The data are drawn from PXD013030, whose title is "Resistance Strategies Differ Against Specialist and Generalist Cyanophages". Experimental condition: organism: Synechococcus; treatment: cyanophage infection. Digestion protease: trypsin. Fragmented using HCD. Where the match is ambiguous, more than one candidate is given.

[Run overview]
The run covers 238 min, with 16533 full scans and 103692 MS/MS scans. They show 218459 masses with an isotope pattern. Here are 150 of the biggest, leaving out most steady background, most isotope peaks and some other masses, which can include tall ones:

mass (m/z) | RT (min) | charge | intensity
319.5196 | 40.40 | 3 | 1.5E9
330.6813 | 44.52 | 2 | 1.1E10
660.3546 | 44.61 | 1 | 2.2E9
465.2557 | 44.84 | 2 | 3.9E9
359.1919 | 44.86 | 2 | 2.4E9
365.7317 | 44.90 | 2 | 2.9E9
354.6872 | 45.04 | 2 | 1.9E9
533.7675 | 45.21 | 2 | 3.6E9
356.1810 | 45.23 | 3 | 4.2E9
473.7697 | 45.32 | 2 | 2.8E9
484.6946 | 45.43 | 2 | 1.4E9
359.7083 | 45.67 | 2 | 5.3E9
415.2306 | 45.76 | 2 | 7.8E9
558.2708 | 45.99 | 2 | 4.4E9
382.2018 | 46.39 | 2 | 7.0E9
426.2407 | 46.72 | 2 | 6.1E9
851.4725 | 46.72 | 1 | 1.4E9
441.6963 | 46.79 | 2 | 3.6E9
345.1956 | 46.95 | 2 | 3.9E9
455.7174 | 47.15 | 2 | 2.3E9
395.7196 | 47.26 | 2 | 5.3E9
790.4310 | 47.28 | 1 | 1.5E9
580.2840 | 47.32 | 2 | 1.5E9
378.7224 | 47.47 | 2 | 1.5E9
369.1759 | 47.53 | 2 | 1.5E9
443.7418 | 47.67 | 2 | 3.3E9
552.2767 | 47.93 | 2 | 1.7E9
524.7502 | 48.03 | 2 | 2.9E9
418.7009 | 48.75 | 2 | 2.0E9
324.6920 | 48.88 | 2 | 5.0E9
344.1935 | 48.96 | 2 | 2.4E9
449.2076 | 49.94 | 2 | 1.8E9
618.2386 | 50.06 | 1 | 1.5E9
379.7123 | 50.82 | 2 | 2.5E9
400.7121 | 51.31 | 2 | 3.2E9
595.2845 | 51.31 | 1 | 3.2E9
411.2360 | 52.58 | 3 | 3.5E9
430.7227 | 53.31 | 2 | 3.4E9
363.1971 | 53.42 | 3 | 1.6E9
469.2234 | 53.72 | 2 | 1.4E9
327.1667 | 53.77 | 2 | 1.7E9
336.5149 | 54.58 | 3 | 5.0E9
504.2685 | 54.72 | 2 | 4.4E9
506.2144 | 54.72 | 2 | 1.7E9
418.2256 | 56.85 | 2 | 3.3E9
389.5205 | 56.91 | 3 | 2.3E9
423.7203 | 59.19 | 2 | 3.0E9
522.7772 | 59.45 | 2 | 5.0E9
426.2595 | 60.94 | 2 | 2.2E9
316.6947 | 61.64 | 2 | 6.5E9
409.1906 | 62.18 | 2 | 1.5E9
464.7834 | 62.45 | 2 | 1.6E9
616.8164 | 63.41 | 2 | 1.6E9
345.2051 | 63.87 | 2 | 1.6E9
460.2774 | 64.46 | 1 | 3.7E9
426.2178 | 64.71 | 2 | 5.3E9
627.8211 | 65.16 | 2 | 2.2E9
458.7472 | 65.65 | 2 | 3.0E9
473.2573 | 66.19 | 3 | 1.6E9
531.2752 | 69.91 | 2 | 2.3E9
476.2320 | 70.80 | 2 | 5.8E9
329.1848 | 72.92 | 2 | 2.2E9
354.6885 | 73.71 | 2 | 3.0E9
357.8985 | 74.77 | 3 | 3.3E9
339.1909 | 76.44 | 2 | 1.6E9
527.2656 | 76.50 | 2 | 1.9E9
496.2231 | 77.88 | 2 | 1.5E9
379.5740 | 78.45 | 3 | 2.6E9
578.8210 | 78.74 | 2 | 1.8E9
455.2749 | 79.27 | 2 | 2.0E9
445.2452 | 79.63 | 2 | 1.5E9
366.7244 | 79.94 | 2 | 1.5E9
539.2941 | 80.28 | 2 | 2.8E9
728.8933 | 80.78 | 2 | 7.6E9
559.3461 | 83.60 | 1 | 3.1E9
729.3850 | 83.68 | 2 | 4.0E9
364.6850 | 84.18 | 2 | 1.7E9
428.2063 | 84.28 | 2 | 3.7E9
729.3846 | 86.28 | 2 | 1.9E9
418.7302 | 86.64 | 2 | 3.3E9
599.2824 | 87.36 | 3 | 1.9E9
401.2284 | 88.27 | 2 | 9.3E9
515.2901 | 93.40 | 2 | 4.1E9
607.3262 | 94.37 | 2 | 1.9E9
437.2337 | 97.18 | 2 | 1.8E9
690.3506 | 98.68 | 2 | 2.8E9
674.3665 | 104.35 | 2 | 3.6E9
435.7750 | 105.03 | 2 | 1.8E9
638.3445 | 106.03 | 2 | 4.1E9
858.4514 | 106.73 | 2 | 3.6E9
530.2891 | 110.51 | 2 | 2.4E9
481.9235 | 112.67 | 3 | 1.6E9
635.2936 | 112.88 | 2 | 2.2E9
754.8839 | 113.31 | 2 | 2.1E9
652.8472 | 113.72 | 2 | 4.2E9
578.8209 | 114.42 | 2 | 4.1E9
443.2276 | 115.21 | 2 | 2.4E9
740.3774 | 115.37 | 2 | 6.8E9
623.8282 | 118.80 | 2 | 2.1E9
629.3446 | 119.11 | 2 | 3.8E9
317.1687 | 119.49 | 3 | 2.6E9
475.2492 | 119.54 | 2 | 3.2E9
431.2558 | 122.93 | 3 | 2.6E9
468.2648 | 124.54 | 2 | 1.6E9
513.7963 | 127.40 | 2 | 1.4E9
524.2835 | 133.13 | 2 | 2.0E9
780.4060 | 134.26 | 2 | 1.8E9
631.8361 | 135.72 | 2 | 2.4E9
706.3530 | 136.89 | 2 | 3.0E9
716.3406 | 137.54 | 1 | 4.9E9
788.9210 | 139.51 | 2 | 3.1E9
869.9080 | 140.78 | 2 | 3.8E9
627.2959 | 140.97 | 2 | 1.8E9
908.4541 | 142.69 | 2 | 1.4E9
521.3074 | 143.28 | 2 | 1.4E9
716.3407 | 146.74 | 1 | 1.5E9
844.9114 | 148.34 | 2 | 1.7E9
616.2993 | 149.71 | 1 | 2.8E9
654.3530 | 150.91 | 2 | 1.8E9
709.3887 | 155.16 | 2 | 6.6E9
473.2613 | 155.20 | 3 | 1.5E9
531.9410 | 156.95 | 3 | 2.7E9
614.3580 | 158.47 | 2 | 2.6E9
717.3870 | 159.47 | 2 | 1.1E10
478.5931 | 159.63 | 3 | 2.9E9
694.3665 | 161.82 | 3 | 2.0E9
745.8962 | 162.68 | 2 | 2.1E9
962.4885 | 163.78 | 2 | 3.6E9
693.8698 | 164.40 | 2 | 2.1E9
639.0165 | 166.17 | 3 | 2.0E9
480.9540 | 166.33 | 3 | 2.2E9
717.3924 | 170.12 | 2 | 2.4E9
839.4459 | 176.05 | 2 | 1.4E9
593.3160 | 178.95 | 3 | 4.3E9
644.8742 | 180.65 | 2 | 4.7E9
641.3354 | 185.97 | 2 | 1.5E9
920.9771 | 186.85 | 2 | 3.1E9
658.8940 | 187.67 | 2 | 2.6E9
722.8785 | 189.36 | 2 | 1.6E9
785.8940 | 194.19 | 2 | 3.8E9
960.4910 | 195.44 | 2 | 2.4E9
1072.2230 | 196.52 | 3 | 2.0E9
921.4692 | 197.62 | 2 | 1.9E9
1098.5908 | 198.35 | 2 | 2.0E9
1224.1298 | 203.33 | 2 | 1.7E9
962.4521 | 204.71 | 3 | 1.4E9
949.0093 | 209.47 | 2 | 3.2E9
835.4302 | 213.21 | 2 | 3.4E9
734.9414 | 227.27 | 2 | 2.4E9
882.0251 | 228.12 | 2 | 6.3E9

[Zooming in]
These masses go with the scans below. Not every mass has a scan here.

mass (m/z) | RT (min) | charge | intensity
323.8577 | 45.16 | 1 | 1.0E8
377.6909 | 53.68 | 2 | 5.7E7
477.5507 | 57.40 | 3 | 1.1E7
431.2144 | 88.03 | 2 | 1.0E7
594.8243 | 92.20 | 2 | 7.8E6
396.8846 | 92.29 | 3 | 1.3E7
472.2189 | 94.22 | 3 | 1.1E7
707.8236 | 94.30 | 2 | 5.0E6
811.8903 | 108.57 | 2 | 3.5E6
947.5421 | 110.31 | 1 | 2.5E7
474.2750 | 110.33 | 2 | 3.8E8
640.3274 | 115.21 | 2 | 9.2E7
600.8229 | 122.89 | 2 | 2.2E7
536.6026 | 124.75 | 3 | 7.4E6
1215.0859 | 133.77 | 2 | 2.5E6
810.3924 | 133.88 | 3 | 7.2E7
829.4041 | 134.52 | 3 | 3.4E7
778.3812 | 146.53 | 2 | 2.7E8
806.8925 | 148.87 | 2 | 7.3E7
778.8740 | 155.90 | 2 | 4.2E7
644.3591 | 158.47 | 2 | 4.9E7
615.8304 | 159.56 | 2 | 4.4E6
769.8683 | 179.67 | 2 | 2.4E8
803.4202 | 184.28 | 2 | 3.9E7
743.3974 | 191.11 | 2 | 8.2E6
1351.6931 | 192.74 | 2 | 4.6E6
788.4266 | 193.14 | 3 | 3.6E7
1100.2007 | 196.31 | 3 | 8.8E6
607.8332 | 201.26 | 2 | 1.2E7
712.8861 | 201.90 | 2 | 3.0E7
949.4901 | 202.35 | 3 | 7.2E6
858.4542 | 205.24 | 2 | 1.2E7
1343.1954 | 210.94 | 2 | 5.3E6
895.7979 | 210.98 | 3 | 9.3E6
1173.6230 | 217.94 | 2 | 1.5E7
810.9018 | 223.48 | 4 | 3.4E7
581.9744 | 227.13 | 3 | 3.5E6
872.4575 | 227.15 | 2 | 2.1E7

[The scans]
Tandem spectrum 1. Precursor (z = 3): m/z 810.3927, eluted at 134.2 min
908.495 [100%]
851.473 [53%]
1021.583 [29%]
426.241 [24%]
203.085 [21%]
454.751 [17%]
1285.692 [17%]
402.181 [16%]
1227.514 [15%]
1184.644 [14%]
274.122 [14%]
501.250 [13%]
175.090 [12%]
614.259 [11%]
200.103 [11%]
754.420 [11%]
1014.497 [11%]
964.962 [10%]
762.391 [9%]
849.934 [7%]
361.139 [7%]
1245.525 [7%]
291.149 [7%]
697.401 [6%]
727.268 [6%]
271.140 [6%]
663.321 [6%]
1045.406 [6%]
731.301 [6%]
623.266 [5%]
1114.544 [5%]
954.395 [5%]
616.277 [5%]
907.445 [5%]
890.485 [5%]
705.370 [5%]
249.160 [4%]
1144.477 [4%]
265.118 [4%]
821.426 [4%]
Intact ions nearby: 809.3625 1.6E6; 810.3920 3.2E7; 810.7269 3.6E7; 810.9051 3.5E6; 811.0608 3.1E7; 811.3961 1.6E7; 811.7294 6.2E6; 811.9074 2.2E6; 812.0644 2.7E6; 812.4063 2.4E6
Identified fragments:
ion	m/z
y7	697.401
y8	754.420
y9	851.473
y9++	426.241
y10	908.495
y10++	454.751
y11	1021.583
y12	1184.644
y13	1285.692
y16++	821.426
y17++	849.934
y18++	907.445
y19++	964.962
y20++	1014.497
b2	203.085
b3	274.122
b4	402.181
b5	501.250
b6	616.277
b7	731.301
b10	1045.406
b11	1144.477
b12	1245.525
y10-H2O	890.485
b12-H2O	1227.514
a2	175.090
int AQ	200.103
int TY	265.118
int AAQ	271.140
Interpretation: MAAQVDDGPC(+57.02)VTYIGPGGSGHLVK (prob. 0.99)

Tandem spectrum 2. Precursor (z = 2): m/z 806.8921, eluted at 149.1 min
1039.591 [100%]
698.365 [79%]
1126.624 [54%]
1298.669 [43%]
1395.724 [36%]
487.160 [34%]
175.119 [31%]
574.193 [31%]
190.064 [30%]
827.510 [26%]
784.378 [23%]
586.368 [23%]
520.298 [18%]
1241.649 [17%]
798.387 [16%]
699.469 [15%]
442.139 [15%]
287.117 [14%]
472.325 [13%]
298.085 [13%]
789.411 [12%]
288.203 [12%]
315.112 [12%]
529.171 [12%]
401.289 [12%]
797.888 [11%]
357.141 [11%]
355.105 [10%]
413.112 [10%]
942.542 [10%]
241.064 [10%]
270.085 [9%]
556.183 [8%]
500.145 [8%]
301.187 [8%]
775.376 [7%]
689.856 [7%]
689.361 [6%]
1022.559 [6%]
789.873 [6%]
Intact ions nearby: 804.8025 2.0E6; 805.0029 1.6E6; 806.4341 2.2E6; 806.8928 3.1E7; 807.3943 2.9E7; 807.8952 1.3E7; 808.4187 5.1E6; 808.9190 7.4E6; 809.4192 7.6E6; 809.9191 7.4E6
Identified fragments:
ion	m/z
y1	175.119
y2	288.203
y3	401.289
y4	472.325
y5	586.368
y7	827.510
y8	942.542
y9	1039.591
y9++	520.298
y10	1126.624
y11	1241.649
y12	1298.669
y13	1395.724
y13++	698.365
b2	315.112
b4	487.160
b5	574.193
y9-NH3	1022.559
y13-H2O++	689.361
y13-NH3++	689.856
b5-H2O	556.183
a1	190.064
a2	287.117
precursor-H2O++	797.888
int PGDS	357.141
precursor-H2O++ iso1	798.387
Interpretation: (+57.02)-C(+57.02)PGDSPDQLNALIR (prob. 0.90)

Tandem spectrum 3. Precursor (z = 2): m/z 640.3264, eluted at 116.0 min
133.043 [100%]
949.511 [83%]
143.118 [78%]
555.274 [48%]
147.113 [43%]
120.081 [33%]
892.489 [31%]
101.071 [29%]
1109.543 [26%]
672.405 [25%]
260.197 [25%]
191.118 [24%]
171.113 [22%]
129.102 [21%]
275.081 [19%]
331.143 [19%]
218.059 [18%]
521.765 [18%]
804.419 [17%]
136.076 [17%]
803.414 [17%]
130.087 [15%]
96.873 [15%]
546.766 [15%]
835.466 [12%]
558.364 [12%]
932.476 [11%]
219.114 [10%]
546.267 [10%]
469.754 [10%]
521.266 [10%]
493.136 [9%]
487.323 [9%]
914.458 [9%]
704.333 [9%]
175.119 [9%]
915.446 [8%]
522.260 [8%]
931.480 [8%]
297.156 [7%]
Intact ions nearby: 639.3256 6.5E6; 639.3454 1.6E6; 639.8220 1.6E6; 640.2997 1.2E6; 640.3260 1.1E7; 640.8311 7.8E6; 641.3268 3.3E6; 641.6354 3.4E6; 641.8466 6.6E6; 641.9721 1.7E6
Identified fragments:
ion	m/z
y1	147.113
y2	260.197
y4	487.323
y5	558.364
y6	672.405
y7	835.466
y8	892.489
y9	949.511
y10	1109.543
y10++	555.274
b2	171.113
b3	331.143
y1-H2O	129.102
y1-NH3	130.087
y9-NH3	932.476
y10-NH3++	546.766
a2	143.118
int C(+57.02)G	218.059
int C(+57.02)GG	275.081
C(cam) immonium	133.043
Y immonium	136.076
Interpretation: GLC(+57.02)GGYNANIIK (prob. 0.99)

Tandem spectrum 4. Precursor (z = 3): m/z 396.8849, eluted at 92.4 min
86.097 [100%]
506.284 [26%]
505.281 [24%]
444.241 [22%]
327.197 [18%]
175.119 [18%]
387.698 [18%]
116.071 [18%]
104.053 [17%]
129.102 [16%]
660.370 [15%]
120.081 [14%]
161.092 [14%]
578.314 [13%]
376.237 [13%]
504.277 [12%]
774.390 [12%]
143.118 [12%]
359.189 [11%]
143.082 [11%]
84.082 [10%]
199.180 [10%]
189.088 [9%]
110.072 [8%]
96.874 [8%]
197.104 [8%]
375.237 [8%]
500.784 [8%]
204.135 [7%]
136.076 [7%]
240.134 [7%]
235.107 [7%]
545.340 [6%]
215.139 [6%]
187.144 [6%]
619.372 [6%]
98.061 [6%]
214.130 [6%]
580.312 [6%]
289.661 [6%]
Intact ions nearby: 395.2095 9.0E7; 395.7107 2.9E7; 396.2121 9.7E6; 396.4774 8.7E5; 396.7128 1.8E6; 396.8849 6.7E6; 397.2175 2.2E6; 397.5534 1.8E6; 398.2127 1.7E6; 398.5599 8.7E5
Identified fragments:
ion	m/z
y2	204.135
y5	580.312
y6++	359.189
y7	774.390
y7++	387.698
y8++	444.241
y9++	500.784
b2	189.088
y1-H2O	129.102
a2	161.092
int TL-CO	187.144
int TL	215.139
K-NH3 immonium	84.082
L/I immonium	86.097
H immonium	110.072
F immonium	120.081
Interpretation: STLLGHQTFGK (prob. 0.99)

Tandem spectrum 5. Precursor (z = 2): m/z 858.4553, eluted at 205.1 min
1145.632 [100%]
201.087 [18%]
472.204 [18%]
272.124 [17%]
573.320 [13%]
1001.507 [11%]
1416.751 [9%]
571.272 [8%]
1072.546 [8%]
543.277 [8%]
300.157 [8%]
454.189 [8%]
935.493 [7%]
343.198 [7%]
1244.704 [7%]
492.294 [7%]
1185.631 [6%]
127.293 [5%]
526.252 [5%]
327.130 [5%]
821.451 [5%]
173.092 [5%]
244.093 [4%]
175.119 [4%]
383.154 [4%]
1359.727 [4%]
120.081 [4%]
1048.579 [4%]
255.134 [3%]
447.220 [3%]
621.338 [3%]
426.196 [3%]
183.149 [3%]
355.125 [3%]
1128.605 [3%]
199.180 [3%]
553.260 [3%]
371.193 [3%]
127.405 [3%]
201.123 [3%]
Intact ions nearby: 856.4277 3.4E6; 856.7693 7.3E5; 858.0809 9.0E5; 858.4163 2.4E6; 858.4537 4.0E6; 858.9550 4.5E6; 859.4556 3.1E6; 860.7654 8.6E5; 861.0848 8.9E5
Identified fragments:
ion	m/z
y1	175.119
y4	492.294
y5	621.338
y7	821.451
y8	935.493
y9	1048.579
y10	1145.632
y10++	573.320
y11	1244.704
y12	1359.727
y13	1416.751
b2	201.087
b3	300.157
b5	472.204
b6	571.272
y10-NH3	1128.605
b5-H2O	454.189
b6-H2O	553.260
a2	173.092
a6	543.277
int SL	201.123
int VGD	272.124
int VGDV	371.193
F immonium	120.081
Interpretation: AEVGDVPLNSLEGFIR (prob. 0.99)

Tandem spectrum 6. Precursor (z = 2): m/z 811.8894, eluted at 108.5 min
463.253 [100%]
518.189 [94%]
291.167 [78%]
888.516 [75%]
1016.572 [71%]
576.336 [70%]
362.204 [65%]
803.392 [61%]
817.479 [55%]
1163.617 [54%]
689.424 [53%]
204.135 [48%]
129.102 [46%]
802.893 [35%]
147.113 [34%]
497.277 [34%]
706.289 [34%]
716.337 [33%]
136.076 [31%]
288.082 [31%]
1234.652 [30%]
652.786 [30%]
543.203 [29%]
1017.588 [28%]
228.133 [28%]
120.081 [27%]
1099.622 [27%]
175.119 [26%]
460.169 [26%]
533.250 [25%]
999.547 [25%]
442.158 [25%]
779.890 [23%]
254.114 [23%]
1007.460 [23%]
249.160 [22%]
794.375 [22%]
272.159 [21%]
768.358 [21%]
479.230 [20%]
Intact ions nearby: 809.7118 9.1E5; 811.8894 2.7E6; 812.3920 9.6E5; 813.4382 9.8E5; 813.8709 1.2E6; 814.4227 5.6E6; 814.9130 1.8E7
Identified fragments:
ion	m/z
y1	147.113
y2	204.135
y3	291.167
y4	362.204
y5	463.253
y6	576.336
y7	689.424
y8	817.479
y9	888.516
y10	1016.572
y11	1163.617
y12	1234.652
b3	288.082
b5	460.169
y1-H2O	129.102
y10-NH3	999.547
b5-H2O	442.158
b6-CH4SO	543.203
precursor-CH4SO++	779.890
Interpretation: GN(+0.98)DTAM(+15.99)QAQLLTASGK (prob. 0.98)

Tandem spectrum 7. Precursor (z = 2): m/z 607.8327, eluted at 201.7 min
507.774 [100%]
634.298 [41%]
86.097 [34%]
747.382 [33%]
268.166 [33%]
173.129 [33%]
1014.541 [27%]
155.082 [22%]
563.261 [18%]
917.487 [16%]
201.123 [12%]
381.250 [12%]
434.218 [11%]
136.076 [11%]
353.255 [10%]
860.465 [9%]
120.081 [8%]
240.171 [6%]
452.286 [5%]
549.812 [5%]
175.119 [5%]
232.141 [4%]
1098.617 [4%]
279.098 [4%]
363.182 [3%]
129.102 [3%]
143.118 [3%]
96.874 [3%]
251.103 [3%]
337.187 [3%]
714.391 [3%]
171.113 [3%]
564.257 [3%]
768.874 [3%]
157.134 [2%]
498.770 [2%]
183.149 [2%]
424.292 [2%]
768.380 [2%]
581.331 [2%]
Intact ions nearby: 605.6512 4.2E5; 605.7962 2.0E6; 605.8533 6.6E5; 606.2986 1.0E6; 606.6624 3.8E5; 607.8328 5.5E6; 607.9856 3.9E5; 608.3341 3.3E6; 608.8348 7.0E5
Identified fragments:
ion	m/z
y1	175.119
y2	232.141
y3	363.182
y4	434.218
y5	563.261
y6	634.298
y7	747.382
y8	860.465
y9	917.487
y10	1014.541
y10++	507.774
b2	201.123
y10-H2O++	498.770
b4-H2O	337.187
a2	173.129
int GL-CO	143.118
int PG	155.082
int GL	171.113
int LPG	268.166
int LPGL	381.250
int PGLLA	452.286
int PGLLAE	581.331
L/I immonium	86.097
Interpretation: SLPGLLAEAMGR (prob. 0.99)

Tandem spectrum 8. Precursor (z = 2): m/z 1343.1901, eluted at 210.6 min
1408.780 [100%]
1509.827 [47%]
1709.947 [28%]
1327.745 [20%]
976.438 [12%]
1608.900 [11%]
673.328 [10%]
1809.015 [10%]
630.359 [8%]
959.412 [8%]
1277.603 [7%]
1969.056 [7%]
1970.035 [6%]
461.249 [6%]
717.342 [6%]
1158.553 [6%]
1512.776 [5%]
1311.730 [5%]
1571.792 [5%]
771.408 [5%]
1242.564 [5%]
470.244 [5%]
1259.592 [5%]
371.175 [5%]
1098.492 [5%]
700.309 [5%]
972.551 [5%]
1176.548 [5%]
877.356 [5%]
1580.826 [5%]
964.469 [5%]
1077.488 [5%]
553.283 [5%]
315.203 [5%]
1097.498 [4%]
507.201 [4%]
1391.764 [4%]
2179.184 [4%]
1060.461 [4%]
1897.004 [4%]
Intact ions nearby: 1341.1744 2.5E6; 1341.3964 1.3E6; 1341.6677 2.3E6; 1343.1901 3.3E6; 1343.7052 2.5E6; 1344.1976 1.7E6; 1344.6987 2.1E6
Identified fragments:
ion	m/z
y6	630.359
y9	972.551
y12	1311.730
y13	1408.780
y14	1509.827
y15	1608.900
y16	1709.947
y17	1809.015
y18	1969.056
y20	2179.184
b4	507.201
b6	717.342
b8	976.438
b9	1077.488
b10	1176.548
b11	1277.603
y13-NH3	1391.764
b6-NH3	700.309
b8-NH3	959.412
b9-NH3	1060.461
b10-H2O	1158.553
b11-H2O	1259.592
int PLC(+57.02)	371.175
int PLC(+57.02)V	470.244
Interpretation: FNMNPLC(+57.02)VTVTPPLETQLGAQNLK (prob. 0.90)

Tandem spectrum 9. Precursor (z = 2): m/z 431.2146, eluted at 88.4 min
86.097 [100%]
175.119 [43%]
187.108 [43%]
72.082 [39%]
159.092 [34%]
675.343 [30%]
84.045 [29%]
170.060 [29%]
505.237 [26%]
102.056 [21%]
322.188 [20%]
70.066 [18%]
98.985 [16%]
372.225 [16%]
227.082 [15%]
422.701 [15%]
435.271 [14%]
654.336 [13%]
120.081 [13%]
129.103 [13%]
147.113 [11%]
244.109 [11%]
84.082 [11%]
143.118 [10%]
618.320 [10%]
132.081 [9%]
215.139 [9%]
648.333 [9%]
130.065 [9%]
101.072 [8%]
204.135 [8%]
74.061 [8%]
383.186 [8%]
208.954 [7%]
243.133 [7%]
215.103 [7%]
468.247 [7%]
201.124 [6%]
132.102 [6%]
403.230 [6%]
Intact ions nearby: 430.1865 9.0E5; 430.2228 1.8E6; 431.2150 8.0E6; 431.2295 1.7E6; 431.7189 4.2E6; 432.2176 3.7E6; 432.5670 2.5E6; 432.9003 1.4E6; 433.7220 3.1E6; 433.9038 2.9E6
Identified fragments:
ion	m/z
y1	175.119
y4	505.237
y5	618.320
y6	675.343
b2	244.109
precursor-NH3++	422.701
Q-NH3 immonium	84.045
L/I immonium	86.097
Q immonium	101.072
W immonium	159.092
Interpretation: WGISQDR (prob. 0.99)

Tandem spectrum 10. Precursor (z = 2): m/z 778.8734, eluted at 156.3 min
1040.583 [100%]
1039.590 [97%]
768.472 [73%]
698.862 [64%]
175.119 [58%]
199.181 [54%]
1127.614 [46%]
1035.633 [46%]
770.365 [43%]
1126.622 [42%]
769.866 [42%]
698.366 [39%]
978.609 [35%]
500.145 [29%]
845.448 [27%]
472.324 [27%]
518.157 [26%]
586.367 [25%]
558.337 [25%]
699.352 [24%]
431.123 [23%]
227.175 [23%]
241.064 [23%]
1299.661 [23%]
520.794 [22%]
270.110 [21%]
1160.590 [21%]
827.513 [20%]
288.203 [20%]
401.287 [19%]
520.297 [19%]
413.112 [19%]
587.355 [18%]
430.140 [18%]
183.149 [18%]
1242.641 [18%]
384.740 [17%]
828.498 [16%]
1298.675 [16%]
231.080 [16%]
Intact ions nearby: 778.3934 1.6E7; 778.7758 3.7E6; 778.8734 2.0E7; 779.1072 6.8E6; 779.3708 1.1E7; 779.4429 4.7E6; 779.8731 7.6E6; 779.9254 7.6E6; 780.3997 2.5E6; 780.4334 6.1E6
Compared with scan 2, this peptide measures about 56.04 Da lighter. Recurring here: scan 2's y1, y2, y3 and y4. Shifted by that mass: scan 2's y12 to 1242.641 (y11 here).
Identified fragments:
ion	m/z
y1	175.119
y2	288.203
y3	401.287
y4	472.324
y5	587.355
y7	828.498
y9	1040.583
y9++	520.794
y10	1127.614
y11	1242.641
y12	1299.661
y13++	698.862
b4	430.140
precursor-H2O++	769.866
precursor-NH3++	770.365
int LI-CO	199.181
int LI	227.175
int PGD	270.110
Interpretation: C(+57.02)PGDSPDQLN(+0.98)ALIR (prob. 0.80); or none of these (prob. 0.20)

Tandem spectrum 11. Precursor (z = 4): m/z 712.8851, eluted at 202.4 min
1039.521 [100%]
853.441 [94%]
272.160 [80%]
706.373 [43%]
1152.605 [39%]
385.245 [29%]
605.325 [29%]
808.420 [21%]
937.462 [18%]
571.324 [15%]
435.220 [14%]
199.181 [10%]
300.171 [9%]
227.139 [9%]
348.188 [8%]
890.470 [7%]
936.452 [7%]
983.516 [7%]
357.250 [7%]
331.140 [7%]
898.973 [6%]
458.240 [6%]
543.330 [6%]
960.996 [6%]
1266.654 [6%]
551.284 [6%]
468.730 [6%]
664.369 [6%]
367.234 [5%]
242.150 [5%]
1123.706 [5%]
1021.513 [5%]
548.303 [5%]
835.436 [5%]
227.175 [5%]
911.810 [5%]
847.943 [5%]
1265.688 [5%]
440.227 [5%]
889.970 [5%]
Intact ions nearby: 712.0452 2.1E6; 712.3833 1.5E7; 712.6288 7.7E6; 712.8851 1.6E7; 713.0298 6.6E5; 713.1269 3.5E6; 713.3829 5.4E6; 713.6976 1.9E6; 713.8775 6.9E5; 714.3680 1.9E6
Identified fragments:
ion	m/z
y4	551.284
y5	664.369
y7	808.420
y8	937.462
y17++	960.996
y25+++	911.810
b3	242.150
b10	983.516
b17++	898.973
b17-H2O++	889.970
b17-NH3++	890.470
Interpretation: IGALKEDQAGLEQKVESLEGSLQEFK as its M+2 isotope (prob. 0.90)

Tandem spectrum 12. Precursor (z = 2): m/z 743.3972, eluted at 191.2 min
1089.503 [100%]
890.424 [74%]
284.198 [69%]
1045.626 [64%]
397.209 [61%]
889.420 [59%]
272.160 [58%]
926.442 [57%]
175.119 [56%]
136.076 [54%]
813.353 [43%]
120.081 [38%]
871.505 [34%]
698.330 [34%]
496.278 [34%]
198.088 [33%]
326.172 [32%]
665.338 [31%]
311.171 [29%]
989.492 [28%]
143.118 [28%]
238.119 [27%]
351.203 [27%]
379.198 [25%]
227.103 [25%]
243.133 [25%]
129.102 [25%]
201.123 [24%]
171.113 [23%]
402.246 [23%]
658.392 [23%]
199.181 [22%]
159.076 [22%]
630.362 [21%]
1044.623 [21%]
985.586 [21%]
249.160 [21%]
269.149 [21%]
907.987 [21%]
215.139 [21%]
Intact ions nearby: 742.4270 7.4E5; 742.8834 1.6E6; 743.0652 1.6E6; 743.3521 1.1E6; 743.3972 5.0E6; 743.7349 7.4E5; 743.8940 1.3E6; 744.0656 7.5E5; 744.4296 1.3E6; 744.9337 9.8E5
Identified fragments:
ion	m/z
y1	175.119
y6	698.330
y7	813.353
y8	926.442
y9	1089.503
b2	171.113
b3	284.198
a2	143.118
Y immonium	136.076
Interpretation: LGLIYLDTGAMYR (prob. 0.99)

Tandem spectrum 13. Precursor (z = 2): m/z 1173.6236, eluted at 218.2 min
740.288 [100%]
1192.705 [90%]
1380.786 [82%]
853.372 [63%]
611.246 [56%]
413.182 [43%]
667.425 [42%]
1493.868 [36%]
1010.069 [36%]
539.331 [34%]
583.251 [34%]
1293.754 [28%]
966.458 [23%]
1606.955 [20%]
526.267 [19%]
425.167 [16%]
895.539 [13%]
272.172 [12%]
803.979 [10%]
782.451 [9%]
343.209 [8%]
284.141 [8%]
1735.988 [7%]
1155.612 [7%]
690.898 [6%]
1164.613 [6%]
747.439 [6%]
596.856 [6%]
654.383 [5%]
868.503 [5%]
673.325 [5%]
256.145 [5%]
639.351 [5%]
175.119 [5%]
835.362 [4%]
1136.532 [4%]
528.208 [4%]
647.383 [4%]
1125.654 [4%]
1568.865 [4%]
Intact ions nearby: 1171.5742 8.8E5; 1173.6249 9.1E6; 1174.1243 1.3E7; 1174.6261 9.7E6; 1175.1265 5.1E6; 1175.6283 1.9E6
Identified fragments:
ion	m/z
y1	175.119
y2	272.172
y3	343.209
y5	539.331
y6	667.425
y7	782.451
y8	895.539
y11	1192.705
y11++	596.856
y12	1293.754
y12++	647.383
y13	1380.786
y13++	690.898
y14	1493.868
y14++	747.439
y15	1606.955
y15++	803.979
y16	1735.988
y16++	868.503
y18++	1010.069
b4	425.167
b5	611.246
b6	740.288
b7	853.372
b8	966.458
b7-H2O	835.362
b10-H2O	1136.532
a5	583.251
precursor-H2O++	1164.613
int PW-CO	256.145
int PW	284.141
int PWE	413.182
int PWEL	526.267
int DPWE	528.208
int PWELI	639.351
int PTVLDK	654.383
Interpretation: (-17.03)-QTDPWELISTPTVLDKPVAPR (prob. 0.99)

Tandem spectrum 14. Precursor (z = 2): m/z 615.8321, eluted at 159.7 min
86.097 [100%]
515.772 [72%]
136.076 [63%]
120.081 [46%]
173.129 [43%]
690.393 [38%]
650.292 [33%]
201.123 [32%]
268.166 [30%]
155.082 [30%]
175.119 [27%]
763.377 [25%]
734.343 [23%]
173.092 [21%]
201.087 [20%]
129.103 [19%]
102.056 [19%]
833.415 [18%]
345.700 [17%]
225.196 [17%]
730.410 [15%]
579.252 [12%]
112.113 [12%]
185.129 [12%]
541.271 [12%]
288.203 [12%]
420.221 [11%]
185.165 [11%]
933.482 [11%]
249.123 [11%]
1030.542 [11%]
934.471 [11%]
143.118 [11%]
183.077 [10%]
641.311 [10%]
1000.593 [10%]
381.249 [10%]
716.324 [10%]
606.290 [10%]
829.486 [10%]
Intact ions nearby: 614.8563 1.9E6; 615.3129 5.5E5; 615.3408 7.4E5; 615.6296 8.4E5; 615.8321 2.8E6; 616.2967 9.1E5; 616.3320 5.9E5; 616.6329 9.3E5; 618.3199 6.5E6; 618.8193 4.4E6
Compared with scan 7, this peptide measures about 16.00 Da heavier. Shared peaks include scan 7's b2 and y1. Shifted by that mass: that scan's y5 to 579.252, y6 to 650.292, y7 to 763.377, y9 to 933.482, y10 to 1030.542.
Identified fragments:
ion	m/z
y1	175.119
y5	579.252
y6	650.292
y7	763.377
y9	933.482
y10	1030.542
y10++	515.772
b2	201.123
a2	173.129
int PG	155.082
int AE-CO	173.092
int AE-H2O	183.077
int LA	185.129
int AE	201.087
int LPG	268.166
int LPGL	381.249
L/I immonium	86.097
E immonium	102.056
Interpretation: SLPGLLAEAM(+15.99)GR (prob. 0.99)

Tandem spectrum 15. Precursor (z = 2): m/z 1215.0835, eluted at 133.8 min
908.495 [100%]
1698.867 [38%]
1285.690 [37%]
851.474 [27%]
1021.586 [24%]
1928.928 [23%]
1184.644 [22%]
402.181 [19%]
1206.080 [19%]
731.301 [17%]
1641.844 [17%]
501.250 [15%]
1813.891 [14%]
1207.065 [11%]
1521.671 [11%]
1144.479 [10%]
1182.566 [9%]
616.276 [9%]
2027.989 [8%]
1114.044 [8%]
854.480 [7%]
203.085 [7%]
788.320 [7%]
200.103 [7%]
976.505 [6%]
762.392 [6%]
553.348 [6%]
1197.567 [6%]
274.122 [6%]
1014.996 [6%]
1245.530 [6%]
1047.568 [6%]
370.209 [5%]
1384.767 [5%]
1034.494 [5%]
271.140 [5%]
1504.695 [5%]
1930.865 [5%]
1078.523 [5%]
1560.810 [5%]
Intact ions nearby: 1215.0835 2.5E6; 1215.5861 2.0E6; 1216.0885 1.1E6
Same neutral mass as scan 1, in a different charge state and at about the same time. The peaks in common include scan 1's b7, b11, b12, y9, y10, y11, y12 and y13.
Identified fragments:
ion	m/z
y5	553.348
y9	851.474
y10	908.495
y11	1021.586
y12	1184.644
y13	1285.690
y14	1384.767
y16	1641.844
y17	1698.867
y18	1813.891
y19	1928.928
y20	2027.989
y21++	1078.523
y22++	1114.044
b2	203.085
b3	274.122
b4	402.181
b5	501.250
b6	616.276
b7	731.301
b8	788.320
b11	1144.479
b12	1245.530
b14	1521.671
precursor-H2O++	1206.080
int AQ	200.103
int AAQ	271.140
int AAQV	370.209
Interpretation: MAAQVDDGPC(+57.02)VTYIGPGGSGHLVK (prob. 0.99)

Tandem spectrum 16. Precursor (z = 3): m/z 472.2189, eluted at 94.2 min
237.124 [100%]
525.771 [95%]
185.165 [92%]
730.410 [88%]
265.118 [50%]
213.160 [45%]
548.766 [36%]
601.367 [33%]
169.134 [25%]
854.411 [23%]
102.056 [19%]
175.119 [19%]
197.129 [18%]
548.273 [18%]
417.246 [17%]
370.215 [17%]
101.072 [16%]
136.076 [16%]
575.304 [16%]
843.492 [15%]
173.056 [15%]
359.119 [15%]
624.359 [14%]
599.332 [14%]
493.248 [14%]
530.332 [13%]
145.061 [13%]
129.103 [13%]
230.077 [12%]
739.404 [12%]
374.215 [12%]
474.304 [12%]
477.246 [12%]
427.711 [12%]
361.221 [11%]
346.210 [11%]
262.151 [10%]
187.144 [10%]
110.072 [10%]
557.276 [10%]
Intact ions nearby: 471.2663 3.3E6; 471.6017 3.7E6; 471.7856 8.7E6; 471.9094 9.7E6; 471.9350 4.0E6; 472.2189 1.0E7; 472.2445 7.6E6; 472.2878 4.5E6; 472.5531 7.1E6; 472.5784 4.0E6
Identified fragments:
ion	m/z
y1	175.119
y2	262.151
y3	361.221
y4	474.304
y6++	370.215
y8++	493.248
y9++	557.276
b2	173.056
y9-H2O++	548.273
y9-NH3++	548.766
a2	145.061
Q immonium	101.072
E immonium	102.056
H immonium	110.072
Interpretation: DGEQDMHQLVSR (prob. 0.99)

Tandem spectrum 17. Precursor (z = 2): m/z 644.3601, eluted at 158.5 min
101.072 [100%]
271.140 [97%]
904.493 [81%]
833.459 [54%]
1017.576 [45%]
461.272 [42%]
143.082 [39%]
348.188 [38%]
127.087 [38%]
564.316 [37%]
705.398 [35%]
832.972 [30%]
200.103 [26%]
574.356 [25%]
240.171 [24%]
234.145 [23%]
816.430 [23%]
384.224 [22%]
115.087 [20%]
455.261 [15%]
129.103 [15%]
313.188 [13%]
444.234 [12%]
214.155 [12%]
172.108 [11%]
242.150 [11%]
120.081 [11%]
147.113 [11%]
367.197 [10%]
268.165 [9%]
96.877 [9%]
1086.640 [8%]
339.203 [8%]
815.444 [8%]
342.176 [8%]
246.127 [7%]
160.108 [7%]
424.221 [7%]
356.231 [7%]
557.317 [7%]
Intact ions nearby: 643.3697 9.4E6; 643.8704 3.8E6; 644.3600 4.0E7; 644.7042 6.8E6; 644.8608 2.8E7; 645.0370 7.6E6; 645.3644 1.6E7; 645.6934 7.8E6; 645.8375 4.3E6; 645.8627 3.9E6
Identified fragments:
ion	m/z
y1	147.113
y2	234.145
y3	348.188
y4	461.272
y5	574.356
y6	705.398
y7	833.459
y8	904.493
y9	1017.576
b2	143.082
b3	271.140
b4	384.224
b5	455.261
y1-H2O	129.103
y7-H2O	815.444
y7-NH3	816.430
y8-NH3++	444.234
y10-H2O++	564.316
b4-NH3	367.197
a2	115.087
a4	356.231
int AQ-CO	172.108
int AQ	200.103
int QL-CO	214.155
int QL	242.150
int AQL	313.188
Q immonium	101.072
Interpretation: AAQLAQMILNSK (prob. 0.99)

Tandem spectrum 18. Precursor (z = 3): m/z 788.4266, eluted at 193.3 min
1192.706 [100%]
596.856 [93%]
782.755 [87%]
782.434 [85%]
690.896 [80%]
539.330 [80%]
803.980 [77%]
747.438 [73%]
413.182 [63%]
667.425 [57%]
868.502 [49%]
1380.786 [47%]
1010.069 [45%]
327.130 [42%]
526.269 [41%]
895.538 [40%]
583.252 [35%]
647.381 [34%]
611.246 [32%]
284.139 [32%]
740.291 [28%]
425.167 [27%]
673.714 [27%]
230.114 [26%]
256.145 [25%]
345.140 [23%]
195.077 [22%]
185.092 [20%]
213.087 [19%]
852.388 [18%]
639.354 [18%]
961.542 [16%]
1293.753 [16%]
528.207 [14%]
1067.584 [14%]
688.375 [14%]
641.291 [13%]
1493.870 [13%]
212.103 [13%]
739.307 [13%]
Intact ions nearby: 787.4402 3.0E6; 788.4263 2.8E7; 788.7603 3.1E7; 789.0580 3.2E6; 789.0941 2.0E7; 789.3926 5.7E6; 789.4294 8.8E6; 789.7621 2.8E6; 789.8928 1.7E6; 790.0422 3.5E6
Against scan 13, the neutral mass is about 17.03 Da heavier. Recurring here: that scan's y12++, y13, y13++, y14, y14++, y15++, y16++ and y18++.
Identified fragments:
ion	m/z
y5	539.330
y6	667.425
y8	895.538
y11	1192.706
y11++	596.856
y12	1293.753
y12++	647.381
y13	1380.786
y13++	690.896
y14	1493.870
y14++	747.438
y15++	803.980
y16++	868.502
y17++	961.542
y18++	1010.069
y18+++	673.714
y19++	1067.584
b2	230.114
b3	345.140
b2-H2O	212.103
b2-NH3	213.087
b3-H2O	327.130
b4-NH3	425.167
b5-NH3	611.246
b6-H2O	739.307
b6-NH3	740.291
b7-H2O	852.388
precursor-NH3+++	782.755
int PW-CO	256.145
int PW	284.139
int PWE	413.182
int PWEL	526.269
int DPWE	528.207
int PWELI	639.354
Interpretation: QTDPWELISTPTVLDKPVAPR (prob. 0.99)

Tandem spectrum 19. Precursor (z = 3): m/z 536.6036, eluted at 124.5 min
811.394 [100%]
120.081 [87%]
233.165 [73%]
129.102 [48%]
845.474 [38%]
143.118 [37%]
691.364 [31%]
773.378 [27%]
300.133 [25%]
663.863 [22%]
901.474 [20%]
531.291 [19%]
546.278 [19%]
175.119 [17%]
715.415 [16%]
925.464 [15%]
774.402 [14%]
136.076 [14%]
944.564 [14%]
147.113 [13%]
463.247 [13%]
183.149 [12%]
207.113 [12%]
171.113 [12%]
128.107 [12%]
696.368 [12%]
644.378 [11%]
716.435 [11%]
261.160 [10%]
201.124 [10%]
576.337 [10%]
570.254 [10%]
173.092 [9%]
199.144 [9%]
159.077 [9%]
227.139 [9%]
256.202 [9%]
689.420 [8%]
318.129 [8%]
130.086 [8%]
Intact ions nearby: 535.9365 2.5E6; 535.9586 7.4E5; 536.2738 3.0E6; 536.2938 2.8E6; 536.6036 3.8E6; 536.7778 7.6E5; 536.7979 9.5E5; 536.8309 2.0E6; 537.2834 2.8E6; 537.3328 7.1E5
Identified fragments:
ion	m/z
y1	147.113
y5	463.247
y6	576.337
y7	689.420
y1-H2O	129.102
y1-NH3	130.086
y4-NH3++	173.092
Interpretation: GNDTAMQAQLLTASGK as its M+2 isotope (prob. 0.85); or none of these (prob. 0.15)

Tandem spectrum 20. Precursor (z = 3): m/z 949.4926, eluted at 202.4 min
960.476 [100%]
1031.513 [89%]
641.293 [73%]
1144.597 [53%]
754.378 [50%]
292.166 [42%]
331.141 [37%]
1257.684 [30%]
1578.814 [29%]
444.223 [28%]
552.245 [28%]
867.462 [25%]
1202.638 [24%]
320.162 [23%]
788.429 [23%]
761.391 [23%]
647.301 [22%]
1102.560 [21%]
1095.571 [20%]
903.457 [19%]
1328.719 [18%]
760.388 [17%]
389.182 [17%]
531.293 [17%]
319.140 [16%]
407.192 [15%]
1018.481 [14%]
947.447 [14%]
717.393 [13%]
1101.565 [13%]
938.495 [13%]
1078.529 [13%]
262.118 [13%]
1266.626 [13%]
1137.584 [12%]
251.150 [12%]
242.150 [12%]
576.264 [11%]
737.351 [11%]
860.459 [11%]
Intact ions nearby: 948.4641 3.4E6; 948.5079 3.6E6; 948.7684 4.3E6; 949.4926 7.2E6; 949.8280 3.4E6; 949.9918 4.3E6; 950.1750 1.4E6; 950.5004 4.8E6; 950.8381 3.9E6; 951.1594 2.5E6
Identified fragments:
ion	m/z
y10	1137.584
y11	1266.626
b3	242.150
Interpretation: IGALKEDQAGLEQKVESLEGSLQEFK (prob. 0.60); or FNGVDPQEVLAKYGADTARM(+15.99)FILFK (prob. 0.10); or none of these (prob. 0.30)

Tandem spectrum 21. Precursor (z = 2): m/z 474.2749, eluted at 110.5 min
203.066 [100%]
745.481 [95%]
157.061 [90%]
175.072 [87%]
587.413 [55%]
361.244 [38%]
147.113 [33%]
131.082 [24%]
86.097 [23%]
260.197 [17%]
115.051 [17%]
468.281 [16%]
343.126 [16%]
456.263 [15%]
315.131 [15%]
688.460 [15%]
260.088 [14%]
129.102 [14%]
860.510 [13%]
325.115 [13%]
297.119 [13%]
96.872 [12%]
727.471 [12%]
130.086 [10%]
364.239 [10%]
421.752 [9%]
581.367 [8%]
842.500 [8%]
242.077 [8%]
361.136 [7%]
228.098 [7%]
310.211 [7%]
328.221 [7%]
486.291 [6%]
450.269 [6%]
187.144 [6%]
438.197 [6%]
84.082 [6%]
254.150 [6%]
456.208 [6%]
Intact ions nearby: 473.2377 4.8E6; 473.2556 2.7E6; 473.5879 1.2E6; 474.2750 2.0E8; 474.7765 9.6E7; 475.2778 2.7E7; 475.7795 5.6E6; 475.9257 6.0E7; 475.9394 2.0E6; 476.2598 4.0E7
Identified fragments:
ion	m/z
y1	147.113
y2	260.197
y3	361.244
y5	587.413
y6	688.460
y7	745.481
y8	860.510
b2	203.066
b3	260.088
b4	361.136
y1-H2O	129.102
y1-NH3	130.086
y7-H2O	727.471
y7-H2O++	364.239
y8-H2O	842.500
y8-H2O++	421.752
b3-H2O	242.077
b4-H2O	343.126
b5-H2O	456.208
a2	175.072
int TIL-H2O	310.211
int TIL	328.221
K-NH3 immonium	84.082
L/I immonium	86.097
Interpretation: SDGTILTIK (prob. 0.99)

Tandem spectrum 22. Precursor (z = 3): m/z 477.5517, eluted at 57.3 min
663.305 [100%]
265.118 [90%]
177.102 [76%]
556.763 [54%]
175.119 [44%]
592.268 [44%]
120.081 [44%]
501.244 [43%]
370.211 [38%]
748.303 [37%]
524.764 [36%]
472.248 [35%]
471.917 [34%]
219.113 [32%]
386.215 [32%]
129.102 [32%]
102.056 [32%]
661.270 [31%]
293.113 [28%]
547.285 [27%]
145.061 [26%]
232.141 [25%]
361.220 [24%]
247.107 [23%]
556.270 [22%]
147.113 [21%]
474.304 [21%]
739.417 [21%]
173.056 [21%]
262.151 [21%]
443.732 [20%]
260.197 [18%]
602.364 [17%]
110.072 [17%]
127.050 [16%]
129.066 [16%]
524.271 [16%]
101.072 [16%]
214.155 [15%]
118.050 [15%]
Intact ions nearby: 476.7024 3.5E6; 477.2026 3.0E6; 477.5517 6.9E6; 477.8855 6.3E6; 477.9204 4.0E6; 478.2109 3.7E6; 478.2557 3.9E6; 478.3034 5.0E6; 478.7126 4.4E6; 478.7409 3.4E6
Against scan 16, the neutral mass is about 16.00 Da heavier. Shared peaks include that scan's b2, y1, y2, y3, y4 and y6++. Moved by the same mass, divided by the ion's charge: that scan's y8++ to 501.244.
Identified fragments:
ion	m/z
y1	175.119
y2	262.151
y3	361.220
y4	474.304
y5	602.364
y6	739.417
y6++	370.211
y7++	443.732
y8++	501.244
b2	173.056
y9-H2O++	556.270
y9-NH3++	556.763
a2	145.061
Q immonium	101.072
E immonium	102.056
H immonium	110.072
Interpretation: DGEQDM(+15.99)HQLVSR (prob. 0.99)

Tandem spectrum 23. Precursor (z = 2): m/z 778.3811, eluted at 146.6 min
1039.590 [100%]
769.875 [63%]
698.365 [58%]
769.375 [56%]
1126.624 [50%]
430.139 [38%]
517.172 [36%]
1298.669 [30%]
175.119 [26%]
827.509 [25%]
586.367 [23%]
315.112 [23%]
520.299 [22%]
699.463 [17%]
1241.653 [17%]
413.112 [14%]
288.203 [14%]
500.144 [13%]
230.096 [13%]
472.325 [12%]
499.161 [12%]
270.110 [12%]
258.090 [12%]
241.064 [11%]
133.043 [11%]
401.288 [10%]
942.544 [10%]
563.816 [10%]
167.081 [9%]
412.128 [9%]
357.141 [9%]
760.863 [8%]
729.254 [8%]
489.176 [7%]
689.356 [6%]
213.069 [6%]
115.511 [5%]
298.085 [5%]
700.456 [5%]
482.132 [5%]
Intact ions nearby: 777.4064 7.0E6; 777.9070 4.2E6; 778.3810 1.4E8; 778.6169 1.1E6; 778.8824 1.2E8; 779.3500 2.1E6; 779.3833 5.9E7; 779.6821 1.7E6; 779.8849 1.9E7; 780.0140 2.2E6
Compared with scan 2, the neutral mass is about 57.02 Da lighter. The peaks in common include that scan's y7, y8, y9, y9++, y10, y11, y12 and y13++. Shifted by that mass: that scan's b2 to 258.090, b4 to 430.139, b5 to 517.172.
Identified fragments:
ion	m/z
y1	175.119
y2	288.203
y3	401.288
y4	472.325
y5	586.367
y7	827.509
y8	942.544
y9	1039.590
y9++	520.299
y10	1126.624
y10++	563.816
y11	1241.653
y12	1298.669
y13++	698.365
b2	258.090
b3	315.112
b4	430.139
b5	517.172
b7	729.254
y13-H2O++	689.356
b4-H2O	412.128
b5-H2O	499.161
a1	133.043
a2	230.096
a5	489.176
precursor-H2O++	769.375
precursor-NH3++	769.875
int PGD	270.110
int PGDS	357.141
Interpretation: C(+57.02)PGDSPDQLNALIR (prob. 0.99)

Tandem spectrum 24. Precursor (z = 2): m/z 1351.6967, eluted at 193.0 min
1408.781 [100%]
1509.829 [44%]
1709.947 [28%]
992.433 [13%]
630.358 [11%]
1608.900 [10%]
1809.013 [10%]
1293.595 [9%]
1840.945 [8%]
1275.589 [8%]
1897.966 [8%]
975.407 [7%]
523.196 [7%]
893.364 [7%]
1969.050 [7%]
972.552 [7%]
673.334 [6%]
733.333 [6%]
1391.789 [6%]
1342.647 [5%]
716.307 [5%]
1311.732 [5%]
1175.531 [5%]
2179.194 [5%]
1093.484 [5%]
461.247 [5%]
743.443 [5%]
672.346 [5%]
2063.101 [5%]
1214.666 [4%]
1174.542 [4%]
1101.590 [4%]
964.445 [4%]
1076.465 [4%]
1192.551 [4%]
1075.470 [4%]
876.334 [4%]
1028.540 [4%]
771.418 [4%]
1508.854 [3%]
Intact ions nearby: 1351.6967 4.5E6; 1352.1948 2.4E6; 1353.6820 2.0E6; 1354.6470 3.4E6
Identified fragments:
ion	m/z
y6	630.358
y7	743.443
y9	972.552
y10	1101.590
y11	1214.666
y12	1311.732
y13	1408.781
y14	1509.829
y15	1608.900
y16	1709.947
y17	1809.013
y18	1969.050
y20	2179.194
b4	523.196
b6	733.333
b7	893.364
b8	992.433
b9	1093.484
b10	1192.551
b11	1293.595
b6-NH3	716.307
b7-NH3	876.334
b8-NH3	975.407
b9-H2O	1075.470
b9-NH3	1076.465
b10-H2O	1174.542
b10-NH3	1175.531
b11-H2O	1275.589
a8	964.445
Interpretation: FNM(+15.99)NPLC(+57.02)VTVTPPLETQLGAQNLK as its M+1 isotope (prob. 0.99)

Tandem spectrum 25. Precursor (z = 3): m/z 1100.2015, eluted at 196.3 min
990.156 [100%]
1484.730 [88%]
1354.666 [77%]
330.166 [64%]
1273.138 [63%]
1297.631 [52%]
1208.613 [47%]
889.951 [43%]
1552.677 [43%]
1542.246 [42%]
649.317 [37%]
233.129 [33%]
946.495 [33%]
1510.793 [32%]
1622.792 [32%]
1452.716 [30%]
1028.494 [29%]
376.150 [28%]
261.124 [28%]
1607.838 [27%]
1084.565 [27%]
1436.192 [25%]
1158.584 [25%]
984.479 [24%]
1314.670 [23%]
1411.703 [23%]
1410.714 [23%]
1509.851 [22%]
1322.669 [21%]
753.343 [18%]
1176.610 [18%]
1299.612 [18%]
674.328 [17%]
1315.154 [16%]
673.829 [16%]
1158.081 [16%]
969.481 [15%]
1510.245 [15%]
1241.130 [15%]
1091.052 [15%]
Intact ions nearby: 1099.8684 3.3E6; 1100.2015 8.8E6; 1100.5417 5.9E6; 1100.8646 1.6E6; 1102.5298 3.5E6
Identified fragments:
ion	m/z
y11	1297.631
y11++	649.317
y12	1410.714
y14	1622.792
y15++	889.951
y16++	946.495
y18++	1084.565
y19++	1158.081
y20++	1208.613
y21++	1273.138
y22++	1354.666
y23++	1436.192
y24++	1484.730
y24+++	990.156
y25++	1542.246
y25+++	1028.494
b3	330.166
b6	753.343
y20-CH4SO++	1176.610
y21-CH4SO++	1241.130
y22-CH4SO++	1322.669
y24-CH4SO++	1452.716
int PY-CO	233.129
int PY	261.124
int DPY	376.150
y19++ iso1	1158.584
Interpretation: TLDPYYETM(+15.99)YILRPDIPEEEVESHLTK as its M+1 isotope (prob. 0.99)

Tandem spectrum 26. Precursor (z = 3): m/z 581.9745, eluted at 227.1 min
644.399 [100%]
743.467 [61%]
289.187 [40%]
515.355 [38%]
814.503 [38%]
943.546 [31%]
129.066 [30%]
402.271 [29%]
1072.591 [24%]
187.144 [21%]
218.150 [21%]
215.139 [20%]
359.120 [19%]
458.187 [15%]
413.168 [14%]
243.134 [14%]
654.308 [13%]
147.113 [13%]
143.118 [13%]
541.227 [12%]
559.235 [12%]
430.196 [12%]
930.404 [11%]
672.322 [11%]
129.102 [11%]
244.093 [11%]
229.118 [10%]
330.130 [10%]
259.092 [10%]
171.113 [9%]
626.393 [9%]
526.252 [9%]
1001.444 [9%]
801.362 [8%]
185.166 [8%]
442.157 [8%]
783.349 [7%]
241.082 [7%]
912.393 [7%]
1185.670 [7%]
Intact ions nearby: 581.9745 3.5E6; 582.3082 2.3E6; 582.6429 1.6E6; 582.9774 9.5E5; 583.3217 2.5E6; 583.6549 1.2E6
Identified fragments:
ion	m/z
y1	147.113
y2	218.150
y3	289.187
y4	402.271
y5	515.355
y6	644.399
y7	743.467
y8	814.503
y9	943.546
y10	1072.591
y11	1185.670
b2	129.066
b3	244.093
b4	359.120
b5	458.187
b6	559.235
b7	672.322
b8	801.362
b9	930.404
b10	1001.444
y1-H2O	129.102
y6-H2O	626.393
b6-H2O	541.227
b7-H2O	654.308
b8-H2O	783.349
b9-H2O	912.393
a5	430.196
int AV-CO	143.118
int AV	171.113
int TL-CO	187.144
int TL	215.139
int VE	229.118
int EE-H2O	241.082
int LE	243.134
int EE	259.092
int DDV	330.130
Interpretation: GADDVTLEEAVELLAAK (prob. 0.99)

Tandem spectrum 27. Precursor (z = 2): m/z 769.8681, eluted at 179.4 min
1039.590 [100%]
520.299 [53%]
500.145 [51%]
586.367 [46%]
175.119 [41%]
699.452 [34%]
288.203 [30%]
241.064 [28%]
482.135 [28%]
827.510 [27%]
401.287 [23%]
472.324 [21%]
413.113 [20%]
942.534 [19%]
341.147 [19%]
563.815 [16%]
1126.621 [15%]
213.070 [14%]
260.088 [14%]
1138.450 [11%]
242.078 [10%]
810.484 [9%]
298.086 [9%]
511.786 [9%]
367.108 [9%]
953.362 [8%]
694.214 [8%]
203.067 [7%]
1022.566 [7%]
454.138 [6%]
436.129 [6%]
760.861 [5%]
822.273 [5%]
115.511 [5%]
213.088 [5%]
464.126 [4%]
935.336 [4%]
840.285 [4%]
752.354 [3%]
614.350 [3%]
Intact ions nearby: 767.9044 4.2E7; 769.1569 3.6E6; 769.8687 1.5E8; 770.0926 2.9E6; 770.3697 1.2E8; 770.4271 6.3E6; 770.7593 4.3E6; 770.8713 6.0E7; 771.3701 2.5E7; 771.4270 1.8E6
Relative to scan 23, this peptide measures about 17.03 Da lighter. Shared peaks include scan 23's y4, y5, y7, y8, y9, y9++, y10 and y10++. Moved by the same mass: that scan's b2 to 241.064, b3 to 298.086, b4 to 413.113, b5 to 500.145.
Identified fragments:
ion	m/z
y1	175.119
y2	288.203
y3	401.287
y4	472.324
y5	586.367
y6	699.452
y7	827.510
y8	942.534
y9	1039.590
y9++	520.299
y10	1126.621
y10++	563.815
b2	241.064
b3	298.086
b4	413.113
b5	500.145
b8	840.285
b9	953.362
b11	1138.450
y7-NH3	810.484
y9-NH3	1022.566
y9-NH3++	511.786
b5-H2O	482.135
b7-H2O	694.214
b8-H2O	822.273
a2	213.070
precursor-H2O++	760.861
int DS	203.067
int PD	213.088
int GDS-H2O	242.078
int GDS	260.088
int PDQ	341.147
Interpretation: C(+39.99)PGDSPDQLNALIR (prob. 0.75); or none of these (prob. 0.25)

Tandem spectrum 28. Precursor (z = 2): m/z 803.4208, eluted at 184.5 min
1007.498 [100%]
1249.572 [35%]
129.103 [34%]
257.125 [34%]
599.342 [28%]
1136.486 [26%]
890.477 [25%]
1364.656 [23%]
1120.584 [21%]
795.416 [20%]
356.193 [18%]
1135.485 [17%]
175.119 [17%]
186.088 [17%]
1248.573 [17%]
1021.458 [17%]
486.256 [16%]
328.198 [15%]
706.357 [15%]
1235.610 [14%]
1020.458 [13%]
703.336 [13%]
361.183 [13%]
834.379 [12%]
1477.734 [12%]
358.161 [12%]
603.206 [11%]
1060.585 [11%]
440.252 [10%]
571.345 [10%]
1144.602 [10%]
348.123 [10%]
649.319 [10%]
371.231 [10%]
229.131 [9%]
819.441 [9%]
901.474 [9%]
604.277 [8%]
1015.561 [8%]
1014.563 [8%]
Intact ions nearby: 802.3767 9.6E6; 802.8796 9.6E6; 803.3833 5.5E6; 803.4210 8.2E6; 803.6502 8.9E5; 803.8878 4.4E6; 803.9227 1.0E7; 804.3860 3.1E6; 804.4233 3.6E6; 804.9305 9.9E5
Identified fragments:
ion	m/z
y1	175.119
y7	795.416
y9	1007.498
y10	1120.584
y11	1235.610
y12	1364.656
y13	1477.734
b3	371.231
b4	486.256
b5	599.342
a5	571.345
int LED	358.161
Interpretation: KLEDLPDAAMAYLR (prob. 0.99)
Probably co-isolated: GGAAVLDWMVQDGER/2 at m/z 802.38, with b3 186.088, b4 257.125, b5 356.193, y3 361.183, y6 703.336, y7 834.379, y8 1020.458, y9 1135.485, y10 1248.573

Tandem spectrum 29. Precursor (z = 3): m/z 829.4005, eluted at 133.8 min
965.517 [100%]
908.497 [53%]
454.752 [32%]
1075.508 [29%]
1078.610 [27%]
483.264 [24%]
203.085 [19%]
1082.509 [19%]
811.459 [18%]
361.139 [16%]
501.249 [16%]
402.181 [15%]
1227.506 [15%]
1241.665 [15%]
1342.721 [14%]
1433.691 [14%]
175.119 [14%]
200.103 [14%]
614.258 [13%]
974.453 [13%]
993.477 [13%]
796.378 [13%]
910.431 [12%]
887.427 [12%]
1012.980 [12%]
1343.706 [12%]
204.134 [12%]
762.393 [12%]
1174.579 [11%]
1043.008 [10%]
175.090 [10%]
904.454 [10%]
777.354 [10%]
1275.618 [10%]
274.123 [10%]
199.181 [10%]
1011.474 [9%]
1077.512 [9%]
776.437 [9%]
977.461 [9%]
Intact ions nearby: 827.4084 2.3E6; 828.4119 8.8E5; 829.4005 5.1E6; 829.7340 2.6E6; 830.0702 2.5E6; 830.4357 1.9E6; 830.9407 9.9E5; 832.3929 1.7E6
Identified fragments:
ion	m/z
y1	204.134
y9	908.497
y9++	454.752
y10	965.517
y10++	483.264
y11	1078.610
y12	1241.665
y13	1342.721
y19++	993.477
y20++	1043.008
b2	203.085
b3	274.123
b4	402.181
b5	501.249
b12-H2O	1227.506
a2	175.090
int AQ	200.103
Interpretation: MAAQVDDGPC(+57.02)VTYIGPGGSGHLVK(+57.02) (prob. 0.25); or MAAQVDDGPC(+57.02)VTYIGPGGSGH(+57.02)LVK (prob. 0.15); or none of these (prob. 0.60)

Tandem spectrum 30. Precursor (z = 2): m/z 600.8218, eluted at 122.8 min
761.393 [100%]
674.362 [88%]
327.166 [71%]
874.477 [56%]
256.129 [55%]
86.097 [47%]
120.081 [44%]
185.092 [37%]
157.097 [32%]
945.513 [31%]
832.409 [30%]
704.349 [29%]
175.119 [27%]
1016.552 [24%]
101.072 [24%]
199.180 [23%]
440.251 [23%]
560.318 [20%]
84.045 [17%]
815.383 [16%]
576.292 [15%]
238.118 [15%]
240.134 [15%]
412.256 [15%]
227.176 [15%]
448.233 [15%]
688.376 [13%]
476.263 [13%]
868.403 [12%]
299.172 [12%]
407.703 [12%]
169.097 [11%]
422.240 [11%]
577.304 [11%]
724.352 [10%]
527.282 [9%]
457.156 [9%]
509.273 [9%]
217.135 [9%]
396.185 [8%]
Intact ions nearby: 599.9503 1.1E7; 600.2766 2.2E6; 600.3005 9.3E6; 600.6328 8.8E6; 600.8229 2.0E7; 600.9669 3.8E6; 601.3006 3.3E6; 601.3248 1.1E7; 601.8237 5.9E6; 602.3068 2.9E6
Identified fragments:
ion	m/z
y1	175.119
y4	476.263
y5	577.304
y6	674.362
y7	761.393
y8	874.477
y9	945.513
y10	1016.552
b2	185.092
b3	256.129
b4	327.166
b5	440.251
b6	527.282
b3-H2O	238.118
b5-H2O	422.240
b6-H2O	509.273
a2	157.097
a4	299.172
a5	412.256
int PA	169.097
int PAA	240.134
L/I immonium	86.097
F immonium	120.081
Interpretation: SPAALSPTPFGR (prob. 0.99)

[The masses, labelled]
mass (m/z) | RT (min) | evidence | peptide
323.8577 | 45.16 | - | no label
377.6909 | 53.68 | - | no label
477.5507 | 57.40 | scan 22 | DGEQDM(+15.99)HQLVSR
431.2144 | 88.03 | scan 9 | WGISQDR
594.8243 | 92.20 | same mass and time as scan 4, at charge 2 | STLLGHQTFGK
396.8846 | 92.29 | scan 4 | STLLGHQTFGK
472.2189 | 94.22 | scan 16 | DGEQDMHQLVSR
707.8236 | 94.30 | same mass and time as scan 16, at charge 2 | DGEQDMHQLVSR
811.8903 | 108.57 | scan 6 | GN(+0.98)DTAM(+15.99)QAQLLTASGK
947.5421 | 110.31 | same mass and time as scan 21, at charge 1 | SDGTILTIK
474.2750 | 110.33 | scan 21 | SDGTILTIK
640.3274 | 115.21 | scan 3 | GLC(+57.02)GGYNANIIK
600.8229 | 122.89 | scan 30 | SPAALSPTPFGR
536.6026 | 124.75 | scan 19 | GNDTAMQAQLLTASGK as its M+2 isotope
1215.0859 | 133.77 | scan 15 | MAAQVDDGPC(+57.02)VTYIGPGGSGHLVK
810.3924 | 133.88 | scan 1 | MAAQVDDGPC(+57.02)VTYIGPGGSGHLVK
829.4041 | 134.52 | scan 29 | MAAQVDDGPC(+57.02)VTYIGPGGSGHLVK(+57.02) (only a guess)
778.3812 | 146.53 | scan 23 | C(+57.02)PGDSPDQLNALIR
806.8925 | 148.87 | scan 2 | (+57.02)-C(+57.02)PGDSPDQLNALIR
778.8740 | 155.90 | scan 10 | C(+57.02)PGDSPDQLN(+0.98)ALIR (uncertain)
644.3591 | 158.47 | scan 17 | AAQLAQMILNSK
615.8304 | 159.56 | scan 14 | SLPGLLAEAM(+15.99)GR
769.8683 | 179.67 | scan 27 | C(+39.99)PGDSPDQLNALIR (uncertain)
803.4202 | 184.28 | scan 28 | KLEDLPDAAMAYLR
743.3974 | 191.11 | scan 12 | LGLIYLDTGAMYR
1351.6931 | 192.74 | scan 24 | FNM(+15.99)NPLC(+57.02)VTVTPPLETQLGAQNLK as its M+1 isotope
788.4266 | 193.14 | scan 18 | QTDPWELISTPTVLDKPVAPR
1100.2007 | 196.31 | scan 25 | TLDPYYETM(+15.99)YILRPDIPEEEVESHLTK as its M+1 isotope
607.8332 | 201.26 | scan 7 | SLPGLLAEAMGR
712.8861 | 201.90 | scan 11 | IGALKEDQAGLEQKVESLEGSLQEFK as its M+2 isotope
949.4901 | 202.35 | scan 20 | IGALKEDQAGLEQKVESLEGSLQEFK (uncertain)
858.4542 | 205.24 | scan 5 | AEVGDVPLNSLEGFIR
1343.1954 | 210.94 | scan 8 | FNMNPLC(+57.02)VTVTPPLETQLGAQNLK
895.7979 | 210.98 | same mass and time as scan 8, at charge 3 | FNMNPLC(+57.02)VTVTPPLETQLGAQNLK
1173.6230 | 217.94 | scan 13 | (-17.03)-QTDPWELISTPTVLDKPVAPR
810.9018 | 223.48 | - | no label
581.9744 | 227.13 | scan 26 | GADDVTLEEAVELLAAK
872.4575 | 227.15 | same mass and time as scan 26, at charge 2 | GADDVTLEEAVELLAAK